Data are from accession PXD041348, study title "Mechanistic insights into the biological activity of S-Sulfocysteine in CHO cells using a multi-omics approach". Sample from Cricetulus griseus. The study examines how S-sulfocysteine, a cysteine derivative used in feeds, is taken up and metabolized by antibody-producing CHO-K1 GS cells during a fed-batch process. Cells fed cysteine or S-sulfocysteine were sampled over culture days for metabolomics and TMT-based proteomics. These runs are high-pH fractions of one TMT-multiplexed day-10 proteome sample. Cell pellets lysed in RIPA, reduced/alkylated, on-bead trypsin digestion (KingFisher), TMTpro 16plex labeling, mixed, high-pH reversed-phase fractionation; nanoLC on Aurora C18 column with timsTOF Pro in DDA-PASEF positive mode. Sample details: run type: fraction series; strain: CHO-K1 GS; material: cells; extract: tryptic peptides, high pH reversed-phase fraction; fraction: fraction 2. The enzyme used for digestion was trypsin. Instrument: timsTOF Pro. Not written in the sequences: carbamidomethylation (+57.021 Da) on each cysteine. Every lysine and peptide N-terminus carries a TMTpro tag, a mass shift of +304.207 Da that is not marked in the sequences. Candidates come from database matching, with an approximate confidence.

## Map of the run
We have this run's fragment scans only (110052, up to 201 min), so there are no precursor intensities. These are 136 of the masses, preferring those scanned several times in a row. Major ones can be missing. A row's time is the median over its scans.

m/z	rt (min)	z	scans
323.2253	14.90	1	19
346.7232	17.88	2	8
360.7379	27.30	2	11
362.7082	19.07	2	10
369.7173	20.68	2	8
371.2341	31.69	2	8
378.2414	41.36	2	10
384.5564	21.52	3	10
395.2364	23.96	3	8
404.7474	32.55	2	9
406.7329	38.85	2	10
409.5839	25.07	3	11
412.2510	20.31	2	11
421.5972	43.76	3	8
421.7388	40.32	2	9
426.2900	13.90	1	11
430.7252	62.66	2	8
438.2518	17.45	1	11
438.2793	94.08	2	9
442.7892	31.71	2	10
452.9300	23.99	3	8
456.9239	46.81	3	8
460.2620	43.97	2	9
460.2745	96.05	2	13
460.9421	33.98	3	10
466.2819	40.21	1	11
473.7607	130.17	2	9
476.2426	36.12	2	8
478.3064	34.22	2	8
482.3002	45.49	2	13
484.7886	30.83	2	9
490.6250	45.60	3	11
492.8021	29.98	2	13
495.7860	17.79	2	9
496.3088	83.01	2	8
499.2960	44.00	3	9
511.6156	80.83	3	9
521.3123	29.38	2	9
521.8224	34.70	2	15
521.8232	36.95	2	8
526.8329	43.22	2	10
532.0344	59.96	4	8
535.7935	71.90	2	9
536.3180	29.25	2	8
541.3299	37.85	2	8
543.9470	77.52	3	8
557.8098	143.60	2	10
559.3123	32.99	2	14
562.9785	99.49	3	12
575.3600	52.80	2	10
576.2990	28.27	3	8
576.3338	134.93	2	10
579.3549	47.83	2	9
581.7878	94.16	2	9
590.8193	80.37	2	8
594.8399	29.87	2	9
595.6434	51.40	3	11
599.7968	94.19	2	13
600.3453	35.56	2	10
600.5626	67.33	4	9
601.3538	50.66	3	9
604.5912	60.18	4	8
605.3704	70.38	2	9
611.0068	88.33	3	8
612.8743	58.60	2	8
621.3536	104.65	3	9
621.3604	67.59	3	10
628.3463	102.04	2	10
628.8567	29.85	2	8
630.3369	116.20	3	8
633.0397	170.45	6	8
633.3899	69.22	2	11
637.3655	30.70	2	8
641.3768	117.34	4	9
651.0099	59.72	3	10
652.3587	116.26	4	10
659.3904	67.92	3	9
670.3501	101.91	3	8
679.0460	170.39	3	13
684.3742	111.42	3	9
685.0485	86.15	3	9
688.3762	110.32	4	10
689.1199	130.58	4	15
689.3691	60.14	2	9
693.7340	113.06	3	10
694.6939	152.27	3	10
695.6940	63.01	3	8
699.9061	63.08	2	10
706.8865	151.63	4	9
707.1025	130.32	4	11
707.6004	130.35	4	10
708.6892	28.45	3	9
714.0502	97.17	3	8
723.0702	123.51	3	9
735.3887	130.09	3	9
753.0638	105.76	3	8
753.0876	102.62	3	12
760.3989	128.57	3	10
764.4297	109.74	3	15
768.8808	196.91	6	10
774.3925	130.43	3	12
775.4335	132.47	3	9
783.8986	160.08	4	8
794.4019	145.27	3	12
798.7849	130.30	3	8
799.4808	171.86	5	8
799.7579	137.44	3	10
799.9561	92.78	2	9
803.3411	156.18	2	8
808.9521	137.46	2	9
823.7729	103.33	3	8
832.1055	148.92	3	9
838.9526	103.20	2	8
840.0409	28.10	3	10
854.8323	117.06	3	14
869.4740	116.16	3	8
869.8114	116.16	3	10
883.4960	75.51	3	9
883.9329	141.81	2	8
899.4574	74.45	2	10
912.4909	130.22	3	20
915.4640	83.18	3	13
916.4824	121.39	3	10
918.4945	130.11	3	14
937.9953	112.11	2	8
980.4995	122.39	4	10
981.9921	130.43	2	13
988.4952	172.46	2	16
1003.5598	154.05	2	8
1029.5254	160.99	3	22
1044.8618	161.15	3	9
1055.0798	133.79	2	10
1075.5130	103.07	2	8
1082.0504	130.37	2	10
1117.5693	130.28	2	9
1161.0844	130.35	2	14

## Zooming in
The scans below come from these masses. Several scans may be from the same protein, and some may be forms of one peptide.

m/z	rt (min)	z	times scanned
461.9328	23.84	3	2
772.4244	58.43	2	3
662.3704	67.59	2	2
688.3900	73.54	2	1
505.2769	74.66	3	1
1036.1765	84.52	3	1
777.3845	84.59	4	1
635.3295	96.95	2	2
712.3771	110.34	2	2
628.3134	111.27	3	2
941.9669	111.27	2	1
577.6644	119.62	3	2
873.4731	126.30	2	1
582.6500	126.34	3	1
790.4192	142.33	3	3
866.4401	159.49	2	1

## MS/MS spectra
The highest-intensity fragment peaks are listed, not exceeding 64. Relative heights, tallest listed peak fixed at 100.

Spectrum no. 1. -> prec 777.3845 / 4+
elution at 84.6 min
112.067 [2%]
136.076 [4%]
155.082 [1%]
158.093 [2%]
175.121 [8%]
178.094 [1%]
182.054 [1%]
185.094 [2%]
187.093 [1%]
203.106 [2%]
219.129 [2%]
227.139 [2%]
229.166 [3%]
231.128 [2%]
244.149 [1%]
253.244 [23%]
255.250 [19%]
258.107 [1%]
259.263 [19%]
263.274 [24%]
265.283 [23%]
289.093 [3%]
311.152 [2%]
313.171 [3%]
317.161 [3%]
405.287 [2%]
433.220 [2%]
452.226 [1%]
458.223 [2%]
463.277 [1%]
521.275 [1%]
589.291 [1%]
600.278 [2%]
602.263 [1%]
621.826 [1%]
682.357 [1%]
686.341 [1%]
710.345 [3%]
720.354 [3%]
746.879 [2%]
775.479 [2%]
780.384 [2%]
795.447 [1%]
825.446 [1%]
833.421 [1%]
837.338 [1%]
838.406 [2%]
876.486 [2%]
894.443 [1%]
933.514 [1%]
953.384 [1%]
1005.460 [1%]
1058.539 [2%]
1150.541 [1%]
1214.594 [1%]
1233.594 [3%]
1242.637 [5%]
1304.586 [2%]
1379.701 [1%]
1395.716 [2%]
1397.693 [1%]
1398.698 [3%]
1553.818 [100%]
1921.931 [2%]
Sequence: ASSCQQGGATANPSATAPSPQLSSEIER
Reliability: 90%
Protein: E3 ubiquitin-protein ligase CBL (H671_4g13114, A0A061I5T4)
Annotation:
158.093,y1-NH3
175.121,y1
317.161,y5++
463.277,b2
621.826,y11++
710.345,b4
720.354,y6
833.421,y7
838.406,b5
1005.460,b7-H2O
1058.539,y9
1242.637,y11
1397.693,y13-NH3

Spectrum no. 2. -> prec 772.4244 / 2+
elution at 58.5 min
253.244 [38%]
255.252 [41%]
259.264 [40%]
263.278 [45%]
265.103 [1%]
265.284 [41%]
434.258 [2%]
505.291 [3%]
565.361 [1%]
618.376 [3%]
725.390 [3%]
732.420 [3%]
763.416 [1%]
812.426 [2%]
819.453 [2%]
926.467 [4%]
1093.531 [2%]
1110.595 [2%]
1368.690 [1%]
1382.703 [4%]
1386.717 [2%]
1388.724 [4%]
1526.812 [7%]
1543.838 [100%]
Sequence: EALNSCNK
Reliability: 90%
Protein: Nucleolin (Ncl, A0A8C2QPD9)
Annotation:
434.258,b1
505.291,b2
565.361,y2
618.376,b3
725.390,y3
732.420,b4
763.416,parent-H2O++
812.426,y4
819.453,b5
926.467,y5
1093.531,b7
1110.595,y7
1543.838,parent

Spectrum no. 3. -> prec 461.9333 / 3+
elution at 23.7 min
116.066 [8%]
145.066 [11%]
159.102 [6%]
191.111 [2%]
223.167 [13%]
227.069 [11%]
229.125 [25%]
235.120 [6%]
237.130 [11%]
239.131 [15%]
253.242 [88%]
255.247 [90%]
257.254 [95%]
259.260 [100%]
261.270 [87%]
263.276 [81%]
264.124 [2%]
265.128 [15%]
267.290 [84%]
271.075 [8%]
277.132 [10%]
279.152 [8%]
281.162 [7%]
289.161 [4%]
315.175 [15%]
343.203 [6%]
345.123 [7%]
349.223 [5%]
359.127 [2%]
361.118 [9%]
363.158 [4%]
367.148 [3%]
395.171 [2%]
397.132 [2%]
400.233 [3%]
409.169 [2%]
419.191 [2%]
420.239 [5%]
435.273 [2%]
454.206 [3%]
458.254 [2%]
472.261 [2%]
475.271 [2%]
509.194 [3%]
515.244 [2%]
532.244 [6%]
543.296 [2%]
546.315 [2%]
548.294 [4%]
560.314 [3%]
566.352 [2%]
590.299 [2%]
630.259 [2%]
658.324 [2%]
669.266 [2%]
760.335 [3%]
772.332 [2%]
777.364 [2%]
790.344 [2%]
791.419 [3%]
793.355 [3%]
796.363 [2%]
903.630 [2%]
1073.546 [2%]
Sequence: DQDGGRK
Reliability: 85%
Other candidates: something else, probability 15%
Protein: Small ribosomal subunit protein eS19 (LOC113830751, A0A061HVT8)
Annotation:
420.239,b1
548.294,b2
760.335,b5-NH3
777.364,b5

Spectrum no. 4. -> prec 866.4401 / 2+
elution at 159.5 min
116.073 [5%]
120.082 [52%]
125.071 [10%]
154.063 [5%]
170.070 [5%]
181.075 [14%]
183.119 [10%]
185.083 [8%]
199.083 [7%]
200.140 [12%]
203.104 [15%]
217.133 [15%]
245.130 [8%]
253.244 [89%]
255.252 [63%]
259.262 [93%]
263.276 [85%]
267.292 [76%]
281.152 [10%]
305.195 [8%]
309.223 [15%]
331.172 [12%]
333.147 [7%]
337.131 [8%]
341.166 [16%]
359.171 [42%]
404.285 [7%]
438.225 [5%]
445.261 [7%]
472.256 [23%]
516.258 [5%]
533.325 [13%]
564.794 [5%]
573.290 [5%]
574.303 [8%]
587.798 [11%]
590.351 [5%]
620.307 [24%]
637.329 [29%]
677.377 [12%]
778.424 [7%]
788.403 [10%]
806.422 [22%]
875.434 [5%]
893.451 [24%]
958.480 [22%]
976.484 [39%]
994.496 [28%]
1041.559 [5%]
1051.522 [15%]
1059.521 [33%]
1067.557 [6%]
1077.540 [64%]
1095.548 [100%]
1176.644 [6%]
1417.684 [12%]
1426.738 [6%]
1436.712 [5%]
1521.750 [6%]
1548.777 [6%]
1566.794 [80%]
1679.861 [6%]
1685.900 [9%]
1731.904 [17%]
Sequence: VEGSESTTPFNLF
Reliability: 99%
Protein: Nucleolin (Ncl, A0A8C2QPD9)
Annotation:
120.082,imm F
359.171,int(PFN)
404.285,b1
472.256,int(PFNL)
533.325,b2
590.351,b3
620.307,y5-NH3
637.329,y5
677.377,b4
778.424,a5
788.403,b5-H2O
806.422,b5
875.434,b6-H2O
893.451,b6
976.484,b7-H2O
994.496,b7
1067.557,a8
1077.540,b8-H2O
1095.548,b8
1548.777,b12-H2O
1566.794,b12

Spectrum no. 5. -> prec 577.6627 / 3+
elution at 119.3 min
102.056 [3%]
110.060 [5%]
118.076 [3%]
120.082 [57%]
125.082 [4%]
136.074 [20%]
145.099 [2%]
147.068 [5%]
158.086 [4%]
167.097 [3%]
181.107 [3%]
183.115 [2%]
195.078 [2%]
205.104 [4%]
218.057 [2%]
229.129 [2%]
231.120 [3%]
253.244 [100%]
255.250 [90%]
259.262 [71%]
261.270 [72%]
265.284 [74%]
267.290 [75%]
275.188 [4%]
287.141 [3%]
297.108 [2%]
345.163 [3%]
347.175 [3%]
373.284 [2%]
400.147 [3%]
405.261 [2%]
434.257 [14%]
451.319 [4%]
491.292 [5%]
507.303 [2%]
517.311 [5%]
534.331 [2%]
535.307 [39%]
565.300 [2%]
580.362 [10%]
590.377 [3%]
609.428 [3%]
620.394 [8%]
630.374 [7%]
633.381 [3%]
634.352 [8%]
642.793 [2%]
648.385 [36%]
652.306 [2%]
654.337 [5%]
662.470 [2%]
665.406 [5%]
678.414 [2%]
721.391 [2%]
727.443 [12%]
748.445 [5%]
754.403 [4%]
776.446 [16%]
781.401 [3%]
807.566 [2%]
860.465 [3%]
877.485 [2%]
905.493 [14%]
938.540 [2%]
Sequence: ETLQEVFEK
Reliability: 99%
Protein: Nucleolin (Ncl, A0A8C2QPD9)
Annotation:
102.056,imm E
120.082,imm F
434.257,b1
451.319,y1
507.303,a2
535.307,b2
580.362,y2
620.394,a3
630.374,b3-H2O
648.385,b3
727.443,y3
776.446,b4
905.493,b5

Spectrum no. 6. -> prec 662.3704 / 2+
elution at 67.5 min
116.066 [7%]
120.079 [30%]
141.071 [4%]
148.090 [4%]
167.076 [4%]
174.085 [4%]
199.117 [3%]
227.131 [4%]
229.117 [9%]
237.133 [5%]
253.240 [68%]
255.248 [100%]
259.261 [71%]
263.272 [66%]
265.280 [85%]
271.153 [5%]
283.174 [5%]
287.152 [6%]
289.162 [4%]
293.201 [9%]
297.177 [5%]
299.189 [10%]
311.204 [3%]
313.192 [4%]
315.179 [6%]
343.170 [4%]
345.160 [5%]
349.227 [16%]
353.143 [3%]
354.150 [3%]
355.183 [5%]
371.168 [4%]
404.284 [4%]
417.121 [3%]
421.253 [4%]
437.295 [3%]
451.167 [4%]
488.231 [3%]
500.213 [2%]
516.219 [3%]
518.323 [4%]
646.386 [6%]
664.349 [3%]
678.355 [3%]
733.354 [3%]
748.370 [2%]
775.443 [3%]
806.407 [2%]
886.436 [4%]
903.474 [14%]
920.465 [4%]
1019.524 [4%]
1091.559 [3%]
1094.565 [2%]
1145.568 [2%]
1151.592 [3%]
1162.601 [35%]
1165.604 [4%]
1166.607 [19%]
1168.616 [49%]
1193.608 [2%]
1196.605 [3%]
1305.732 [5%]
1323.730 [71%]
Sequence: VNQQEFVR
Reliability: 30%
Other candidates: something else, probability 70%
Protein: Small ribosomal subunit protein eS19 (LOC113830751, A0A061HVT8), if the peptide is right
Annotation:
120.079,imm F
404.284,b1
421.253,y3
518.323,b2
646.386,b3
678.355,y5
806.407,y6
903.474,b5
920.465,y7
1323.730,parent

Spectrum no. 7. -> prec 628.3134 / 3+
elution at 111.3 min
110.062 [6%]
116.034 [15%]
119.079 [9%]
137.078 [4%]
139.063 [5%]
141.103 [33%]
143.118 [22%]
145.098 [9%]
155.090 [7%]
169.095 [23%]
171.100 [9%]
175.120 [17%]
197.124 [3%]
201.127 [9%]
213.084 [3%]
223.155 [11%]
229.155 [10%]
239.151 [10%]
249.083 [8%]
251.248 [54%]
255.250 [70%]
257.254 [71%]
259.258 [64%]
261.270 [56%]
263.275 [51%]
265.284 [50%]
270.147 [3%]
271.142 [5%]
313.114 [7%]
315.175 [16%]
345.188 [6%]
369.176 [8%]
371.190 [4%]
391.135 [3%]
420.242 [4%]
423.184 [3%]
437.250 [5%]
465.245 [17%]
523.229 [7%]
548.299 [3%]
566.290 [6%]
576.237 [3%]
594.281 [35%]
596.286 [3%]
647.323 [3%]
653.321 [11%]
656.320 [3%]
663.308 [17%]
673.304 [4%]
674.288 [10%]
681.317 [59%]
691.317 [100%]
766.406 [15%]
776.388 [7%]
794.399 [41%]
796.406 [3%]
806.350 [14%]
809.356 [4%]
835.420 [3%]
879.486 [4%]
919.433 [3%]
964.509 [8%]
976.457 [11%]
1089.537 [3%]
Sequence: CESLLGLDPATCSR
Reliability: 99%
Protein: Protein FAM91A1 isoform X7 (LOC103158860, A0A9J7GJ86)
Annotation:
175.120,y1
270.147,int(PAT)
437.250,a1
465.245,b1
523.229,y4
566.290,a2
594.281,b2
653.321,a3
663.308,b3-H2O
673.304,y6-H2O
674.288,y6-NH3
681.317,b3
691.317,y6
766.406,a4
776.388,b4-H2O
794.399,b4
806.350,y7
919.433,y8
964.509,b6
976.457,y9
1089.537,y10

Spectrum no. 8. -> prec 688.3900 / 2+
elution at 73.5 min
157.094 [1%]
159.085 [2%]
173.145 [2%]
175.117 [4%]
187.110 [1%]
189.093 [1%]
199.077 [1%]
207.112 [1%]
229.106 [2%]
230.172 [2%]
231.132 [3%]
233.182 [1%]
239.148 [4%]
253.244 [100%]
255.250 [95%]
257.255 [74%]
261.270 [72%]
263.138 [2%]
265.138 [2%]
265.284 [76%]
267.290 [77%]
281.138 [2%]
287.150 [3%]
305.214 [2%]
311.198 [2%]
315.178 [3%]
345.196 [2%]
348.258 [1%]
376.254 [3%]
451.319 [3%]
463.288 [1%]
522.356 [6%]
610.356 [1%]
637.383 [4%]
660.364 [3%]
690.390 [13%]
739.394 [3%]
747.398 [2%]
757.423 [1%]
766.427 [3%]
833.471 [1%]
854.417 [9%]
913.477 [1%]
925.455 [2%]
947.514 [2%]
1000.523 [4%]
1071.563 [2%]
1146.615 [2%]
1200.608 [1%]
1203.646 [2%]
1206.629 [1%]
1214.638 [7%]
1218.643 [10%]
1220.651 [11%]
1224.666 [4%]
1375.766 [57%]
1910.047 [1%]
Sequence: ASFEDAK
Reliability: 80%
Other candidates: something else, probability 20%
Protein: Nucleolin (Ncl, A0A8C2QPD9), if the peptide is right
Annotation:
305.214,intact tag
348.258,a1
376.254,b1
451.319,y1
463.288,b2
522.356,y2
610.356,b3
637.383,y3
739.394,b4
766.427,y4
854.417,b5
925.455,b6
1000.523,y6
1375.766,parent

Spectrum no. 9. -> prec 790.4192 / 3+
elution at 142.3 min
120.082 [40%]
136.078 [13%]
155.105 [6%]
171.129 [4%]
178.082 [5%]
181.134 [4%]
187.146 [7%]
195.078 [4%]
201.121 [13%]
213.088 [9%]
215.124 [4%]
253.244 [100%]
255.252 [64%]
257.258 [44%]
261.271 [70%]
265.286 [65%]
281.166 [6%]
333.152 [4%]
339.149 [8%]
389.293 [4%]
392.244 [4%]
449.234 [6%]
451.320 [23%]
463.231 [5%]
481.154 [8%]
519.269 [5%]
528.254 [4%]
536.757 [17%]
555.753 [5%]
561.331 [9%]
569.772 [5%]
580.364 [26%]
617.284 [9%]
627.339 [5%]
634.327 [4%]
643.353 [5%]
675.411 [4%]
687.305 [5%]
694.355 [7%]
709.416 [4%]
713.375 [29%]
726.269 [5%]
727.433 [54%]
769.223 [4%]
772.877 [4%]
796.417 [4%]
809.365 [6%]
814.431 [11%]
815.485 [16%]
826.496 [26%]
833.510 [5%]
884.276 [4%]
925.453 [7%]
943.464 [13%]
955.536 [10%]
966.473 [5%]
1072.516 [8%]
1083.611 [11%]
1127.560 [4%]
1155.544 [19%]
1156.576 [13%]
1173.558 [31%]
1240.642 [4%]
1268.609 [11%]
Against scan 5, this peptide measures about 638.27 Da heavier. The peaks in common include scan 5's y1, y2 and y3. Shifted by that mass: that scan's b1 to 1072.516 (b7 here), b2 to 1173.558 (b8 here).
Sequence: SYSATEETLQEVFEK
Reliability: 99%
Protein: Nucleolin (Ncl, A0A8C2QPD9)
Annotation:
120.082,imm F
136.078,imm Y
392.244,b1
451.320,y1
580.364,y2
709.416,y3-H2O
713.375,b4
727.433,y3
796.417,b5-H2O
814.431,b5
826.496,y4
925.453,b6-H2O
943.464,b6
955.536,y5
1072.516,b7
1083.611,y6
1155.544,b8-H2O
1173.558,b8
1268.609,b9-H2O

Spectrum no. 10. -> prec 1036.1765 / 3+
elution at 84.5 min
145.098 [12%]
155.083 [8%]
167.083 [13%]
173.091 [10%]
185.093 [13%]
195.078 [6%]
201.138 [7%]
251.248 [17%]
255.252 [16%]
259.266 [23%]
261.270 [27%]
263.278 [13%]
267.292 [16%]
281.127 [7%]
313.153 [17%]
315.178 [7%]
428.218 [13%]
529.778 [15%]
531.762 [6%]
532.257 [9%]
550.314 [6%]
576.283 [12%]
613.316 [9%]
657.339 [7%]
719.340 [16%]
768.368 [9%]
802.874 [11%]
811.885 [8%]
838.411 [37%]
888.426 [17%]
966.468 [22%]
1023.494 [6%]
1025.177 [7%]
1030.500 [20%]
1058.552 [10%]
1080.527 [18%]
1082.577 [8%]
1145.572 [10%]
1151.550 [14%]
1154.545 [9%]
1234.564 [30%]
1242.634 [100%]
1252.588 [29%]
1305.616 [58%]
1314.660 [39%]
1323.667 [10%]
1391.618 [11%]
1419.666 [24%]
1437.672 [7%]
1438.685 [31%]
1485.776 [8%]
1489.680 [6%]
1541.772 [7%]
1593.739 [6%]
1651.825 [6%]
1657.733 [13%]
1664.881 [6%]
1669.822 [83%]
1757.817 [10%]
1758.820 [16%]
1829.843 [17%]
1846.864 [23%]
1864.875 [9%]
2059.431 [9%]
Same neutral mass as scan 1, at another charge and at about the same time. The peaks in common include scan 1's b5, y9 and y11.
Sequence: ASSCQQGGATANPSATAPSPQLSSEIER
Reliability: 90%
Protein: E3 ubiquitin-protein ligase CBL (H671_4g13114, A0A061I5T4)
Annotation:
145.098,int(AT-CO)
155.083,int(AT-H2O)
167.083,int(PS-H2O)
173.091,int(AT)
185.093,int(PS)
313.153,int(SPQ)
428.218,int(PSATA)
529.778,y9++
550.314,b3
613.316,y11-NH3++
657.339,y12++
838.411,b5
966.468,b6
1023.494,b7
1030.500,parent-NH3+++
1058.552,y9
1080.527,b8
1145.572,y10
1151.550,b9
1234.564,b10-H2O
1242.634,y11
1252.588,b10
1305.616,b11-H2O
1419.666,b12-H2O
1437.672,b12
1485.776,y14
1651.825,y16-H2O
1669.822,y16
1846.864,b17-H2O
1864.875,b17

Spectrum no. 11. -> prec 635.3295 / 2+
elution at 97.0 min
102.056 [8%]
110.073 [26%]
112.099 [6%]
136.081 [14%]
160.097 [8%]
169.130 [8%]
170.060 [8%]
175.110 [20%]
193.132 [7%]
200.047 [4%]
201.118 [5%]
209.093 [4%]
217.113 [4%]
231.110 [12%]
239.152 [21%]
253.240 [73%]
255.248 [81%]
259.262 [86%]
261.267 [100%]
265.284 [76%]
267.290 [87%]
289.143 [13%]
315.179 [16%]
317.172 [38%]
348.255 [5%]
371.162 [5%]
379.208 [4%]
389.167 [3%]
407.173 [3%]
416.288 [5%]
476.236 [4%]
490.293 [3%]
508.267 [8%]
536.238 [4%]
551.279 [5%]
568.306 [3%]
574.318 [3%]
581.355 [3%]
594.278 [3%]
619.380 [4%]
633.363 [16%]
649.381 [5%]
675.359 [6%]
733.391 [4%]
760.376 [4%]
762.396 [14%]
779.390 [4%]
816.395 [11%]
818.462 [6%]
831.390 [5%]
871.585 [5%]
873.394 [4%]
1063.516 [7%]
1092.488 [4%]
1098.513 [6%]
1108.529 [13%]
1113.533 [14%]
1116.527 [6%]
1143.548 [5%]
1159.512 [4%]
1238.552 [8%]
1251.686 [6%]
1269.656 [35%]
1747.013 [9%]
Sequence: ADAAEFWR
Reliability: 90%
Protein: E3 ubiquitin-protein ligase CBL (H671_4g13114, A0A061I5T4)
Annotation:
102.056,imm E
348.255,a1
508.267,y3
633.363,b4
762.396,b5
779.390,y6
1269.656,parent

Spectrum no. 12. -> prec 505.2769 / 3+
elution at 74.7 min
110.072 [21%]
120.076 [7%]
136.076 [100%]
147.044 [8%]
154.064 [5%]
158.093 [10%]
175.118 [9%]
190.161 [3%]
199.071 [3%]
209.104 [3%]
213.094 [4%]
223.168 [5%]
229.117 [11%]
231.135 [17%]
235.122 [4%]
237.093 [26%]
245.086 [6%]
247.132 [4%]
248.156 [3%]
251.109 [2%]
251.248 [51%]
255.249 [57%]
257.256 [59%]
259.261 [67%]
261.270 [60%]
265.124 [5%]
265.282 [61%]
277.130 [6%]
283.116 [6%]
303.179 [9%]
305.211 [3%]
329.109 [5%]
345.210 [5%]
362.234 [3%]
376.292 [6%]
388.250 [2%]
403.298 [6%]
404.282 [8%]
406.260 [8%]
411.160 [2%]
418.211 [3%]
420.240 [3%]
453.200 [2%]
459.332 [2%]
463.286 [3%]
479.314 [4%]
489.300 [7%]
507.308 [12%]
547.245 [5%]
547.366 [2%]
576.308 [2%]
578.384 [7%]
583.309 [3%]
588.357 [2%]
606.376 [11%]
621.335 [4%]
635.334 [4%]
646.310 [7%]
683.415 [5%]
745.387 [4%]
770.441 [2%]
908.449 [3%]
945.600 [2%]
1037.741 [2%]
Sequence: TTVYVVEDQR
Reliability: 99%
Protein: Cysteine-rich and transmembrane domain-containing protein 1 (A0A8C2MRW0)
Annotation:
136.076,imm Y
158.093,y1-NH3
175.118,y1
265.124,y4-H2O++
303.179,y2
305.211,intact tag
406.260,b1
418.211,y3
479.314,a2
489.300,b2-H2O
507.308,b2
547.245,y4
578.384,a3
588.357,b3-H2O
606.376,b3
646.310,y5
745.387,y6
908.449,y7

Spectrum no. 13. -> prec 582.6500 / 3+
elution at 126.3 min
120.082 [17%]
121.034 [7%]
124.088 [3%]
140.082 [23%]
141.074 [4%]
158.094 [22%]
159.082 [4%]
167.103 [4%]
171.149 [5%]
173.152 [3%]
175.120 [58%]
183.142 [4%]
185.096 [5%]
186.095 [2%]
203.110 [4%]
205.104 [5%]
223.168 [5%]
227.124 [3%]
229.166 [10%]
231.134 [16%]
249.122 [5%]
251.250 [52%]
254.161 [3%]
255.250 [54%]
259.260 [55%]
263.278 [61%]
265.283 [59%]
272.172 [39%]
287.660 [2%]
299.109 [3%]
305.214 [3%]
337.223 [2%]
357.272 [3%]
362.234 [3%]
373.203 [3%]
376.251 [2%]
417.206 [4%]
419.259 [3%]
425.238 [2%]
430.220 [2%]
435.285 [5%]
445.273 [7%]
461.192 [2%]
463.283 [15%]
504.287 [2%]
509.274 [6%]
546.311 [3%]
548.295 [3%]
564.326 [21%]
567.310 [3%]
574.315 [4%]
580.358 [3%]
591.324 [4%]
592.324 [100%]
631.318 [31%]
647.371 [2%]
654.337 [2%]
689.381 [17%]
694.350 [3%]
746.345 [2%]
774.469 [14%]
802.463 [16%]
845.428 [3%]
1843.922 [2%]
Sequence: GTEPIVVDPFDPR
Reliability: 99%
Protein: E3 ubiquitin-protein ligase CBL (H671_4g13114, A0A061I5T4)
Annotation:
120.082,imm F
158.094,y1-NH3
175.120,y1
185.096,y3-H2O++
254.161,y2-H2O
272.172,y2
305.214,intact tag
362.234,b1
435.285,a2
445.273,b2-H2O
463.283,b2
564.326,a3
574.315,b3-H2O
592.324,b3
631.318,y5
689.381,b4
746.345,y6
774.469,a5
802.463,b5
845.428,y7

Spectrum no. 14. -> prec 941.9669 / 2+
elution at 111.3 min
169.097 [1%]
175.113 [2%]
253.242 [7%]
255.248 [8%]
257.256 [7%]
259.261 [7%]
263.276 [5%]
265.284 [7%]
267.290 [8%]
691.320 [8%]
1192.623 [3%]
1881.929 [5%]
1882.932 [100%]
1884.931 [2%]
Sequence: CESLLGLDPATCSR
Reliability: 60%
Other candidates: something else, probability 40%
Protein: Protein FAM91A1 isoform X7 (LOC103158860, A0A9J7GJ86), if the peptide is right
Annotation:
691.320,y6
1192.623,b8
1882.932,parent

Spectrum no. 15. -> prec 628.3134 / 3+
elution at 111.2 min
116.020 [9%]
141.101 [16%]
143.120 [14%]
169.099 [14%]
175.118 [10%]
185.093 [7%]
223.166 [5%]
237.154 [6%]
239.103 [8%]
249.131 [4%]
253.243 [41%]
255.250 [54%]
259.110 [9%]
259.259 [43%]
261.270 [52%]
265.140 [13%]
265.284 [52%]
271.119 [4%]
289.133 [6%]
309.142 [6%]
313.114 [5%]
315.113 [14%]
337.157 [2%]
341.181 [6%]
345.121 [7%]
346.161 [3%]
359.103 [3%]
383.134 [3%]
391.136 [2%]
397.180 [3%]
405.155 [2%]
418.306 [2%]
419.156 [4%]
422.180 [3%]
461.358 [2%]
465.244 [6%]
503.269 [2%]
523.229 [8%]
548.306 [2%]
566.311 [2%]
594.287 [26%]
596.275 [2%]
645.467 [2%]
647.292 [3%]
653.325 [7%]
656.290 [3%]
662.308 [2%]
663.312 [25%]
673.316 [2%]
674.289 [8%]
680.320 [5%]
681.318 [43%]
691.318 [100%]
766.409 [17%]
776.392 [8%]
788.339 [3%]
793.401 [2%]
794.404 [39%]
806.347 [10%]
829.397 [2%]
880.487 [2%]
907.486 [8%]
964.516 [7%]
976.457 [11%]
The same precursor as scan 7 and at about the same time. The peaks in common include scan 7's b3, b4, b6, y1, y4, y6, y7 and y9.
Sequence: CESLLGLDPATCSR
Reliability: 99%
Protein: Protein FAM91A1 isoform X7 (LOC103158860, A0A9J7GJ86)
Annotation:
175.118,y1
337.157,y6-H2O++
346.161,y6++
405.155,y3-NH3
422.180,y3
465.244,b1
523.229,y4
594.287,b2
653.325,a3
663.312,b3-H2O
673.316,y6-H2O
674.289,y6-NH3
681.318,b3
691.318,y6
766.409,a4
776.392,b4-H2O
788.339,y7-H2O
794.404,b4
806.347,y7
907.486,b5
964.516,b6
976.457,y9

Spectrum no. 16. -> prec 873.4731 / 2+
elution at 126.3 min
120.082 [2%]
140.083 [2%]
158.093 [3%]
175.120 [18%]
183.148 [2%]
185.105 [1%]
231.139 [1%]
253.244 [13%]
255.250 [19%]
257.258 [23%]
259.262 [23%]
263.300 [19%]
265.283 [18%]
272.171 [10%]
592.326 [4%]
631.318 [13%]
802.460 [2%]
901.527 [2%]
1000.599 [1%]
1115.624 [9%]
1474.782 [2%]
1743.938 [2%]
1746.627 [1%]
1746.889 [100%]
The same neutral mass as scan 13, in a different charge state and at about the same time. Recurring here: that scan's b3, b5, y1, y2 and y5.
Sequence: GTEPIVVDPFDPR
Reliability: 99%
Protein: E3 ubiquitin-protein ligase CBL (H671_4g13114, A0A061I5T4)
Annotation:
120.082,imm F
158.093,y1-NH3
175.120,y1
272.171,y2
592.326,b3
631.318,y5
802.460,b5
901.527,b6
1000.599,b7
1115.624,b8
1474.782,b11

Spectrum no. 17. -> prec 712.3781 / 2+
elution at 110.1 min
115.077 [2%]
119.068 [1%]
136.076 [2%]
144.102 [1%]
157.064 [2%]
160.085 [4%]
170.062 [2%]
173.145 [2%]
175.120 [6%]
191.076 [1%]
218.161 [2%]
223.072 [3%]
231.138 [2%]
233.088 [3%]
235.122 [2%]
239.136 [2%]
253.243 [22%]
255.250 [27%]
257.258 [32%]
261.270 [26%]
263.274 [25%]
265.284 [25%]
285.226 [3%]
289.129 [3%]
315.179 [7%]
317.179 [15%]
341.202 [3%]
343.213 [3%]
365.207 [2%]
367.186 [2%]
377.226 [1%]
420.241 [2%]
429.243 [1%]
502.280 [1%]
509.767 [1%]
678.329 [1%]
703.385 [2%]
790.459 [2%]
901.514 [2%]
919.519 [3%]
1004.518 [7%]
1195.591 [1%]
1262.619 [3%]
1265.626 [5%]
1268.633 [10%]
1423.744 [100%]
Sequence: DGLLSEWSGR
Reliability: 90%
Protein: Protein FAM91A1 isoform X7 (LOC103158860, A0A9J7GJ86)
Annotation:
175.120,y1
420.241,b1
703.385,parent-H2O++
790.459,b5
919.519,b6
1004.518,y9
1423.744,parent

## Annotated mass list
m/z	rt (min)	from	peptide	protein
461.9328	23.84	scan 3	DQDGGRK	Small ribosomal subunit protein eS19 (A0A061HVT8)
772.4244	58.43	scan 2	EALNSCNK	Ncl
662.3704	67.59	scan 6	VNQQEFVR (only a guess)	Small ribosomal subunit protein eS19 (A0A061HVT8), if the peptide is right
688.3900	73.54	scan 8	ASFEDAK (uncertain)	Ncl, if the peptide is right
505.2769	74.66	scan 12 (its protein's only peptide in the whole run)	TTVYVVEDQR	Cysteine-rich and transmembrane domain-containing protein 1 (A0A8C2MRW0) (rests on one peptide)
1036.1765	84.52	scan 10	ASSCQQGGATANPSATAPSPQLSSEIER	E3 ubiquitin-protein ligase CBL (A0A061I5T4)
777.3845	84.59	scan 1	ASSCQQGGATANPSATAPSPQLSSEIER	E3 ubiquitin-protein ligase CBL (A0A061I5T4)
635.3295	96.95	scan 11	ADAAEFWR	E3 ubiquitin-protein ligase CBL (A0A061I5T4)
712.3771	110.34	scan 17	DGLLSEWSGR	Protein FAM91A1 isoform X7 (A0A9J7GJ86)
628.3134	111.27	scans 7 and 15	CESLLGLDPATCSR	Protein FAM91A1 isoform X7 (A0A9J7GJ86)
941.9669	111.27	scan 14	CESLLGLDPATCSR (uncertain)	Protein FAM91A1 isoform X7 (A0A9J7GJ86), if the peptide is right
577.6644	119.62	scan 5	ETLQEVFEK	Ncl
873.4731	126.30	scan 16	GTEPIVVDPFDPR	E3 ubiquitin-protein ligase CBL (A0A061I5T4)
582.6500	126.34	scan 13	GTEPIVVDPFDPR	E3 ubiquitin-protein ligase CBL (A0A061I5T4)
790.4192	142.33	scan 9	SYSATEETLQEVFEK	Ncl
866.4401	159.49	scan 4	VEGSESTTPFNLF	Ncl

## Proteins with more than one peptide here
- Scans 1, 10, 11, 13 and 16: 3 peptides of E3 ubiquitin-protein ligase CBL (H671_4g13114, A0A061I5T4). These scans cover residues 352-359, 488-500 and 864-891 of its 934 residues.
- Scans 2, 4, 5 and 9: 4 peptides of Nucleolin (Ncl, A0A8C2QPD9). These scans cover residues 300-312, 495-509 and 539-546 of its 715 residues. Scan 8 may belong here too.
- Scans 7, 15 and 17: 2 peptides of Protein FAM91A1 isoform X7 (LOC103158860, A0A9J7GJ86). These scans cover residues 479-492 and 816-825 of its 838 residues. Scan 14 may belong here too.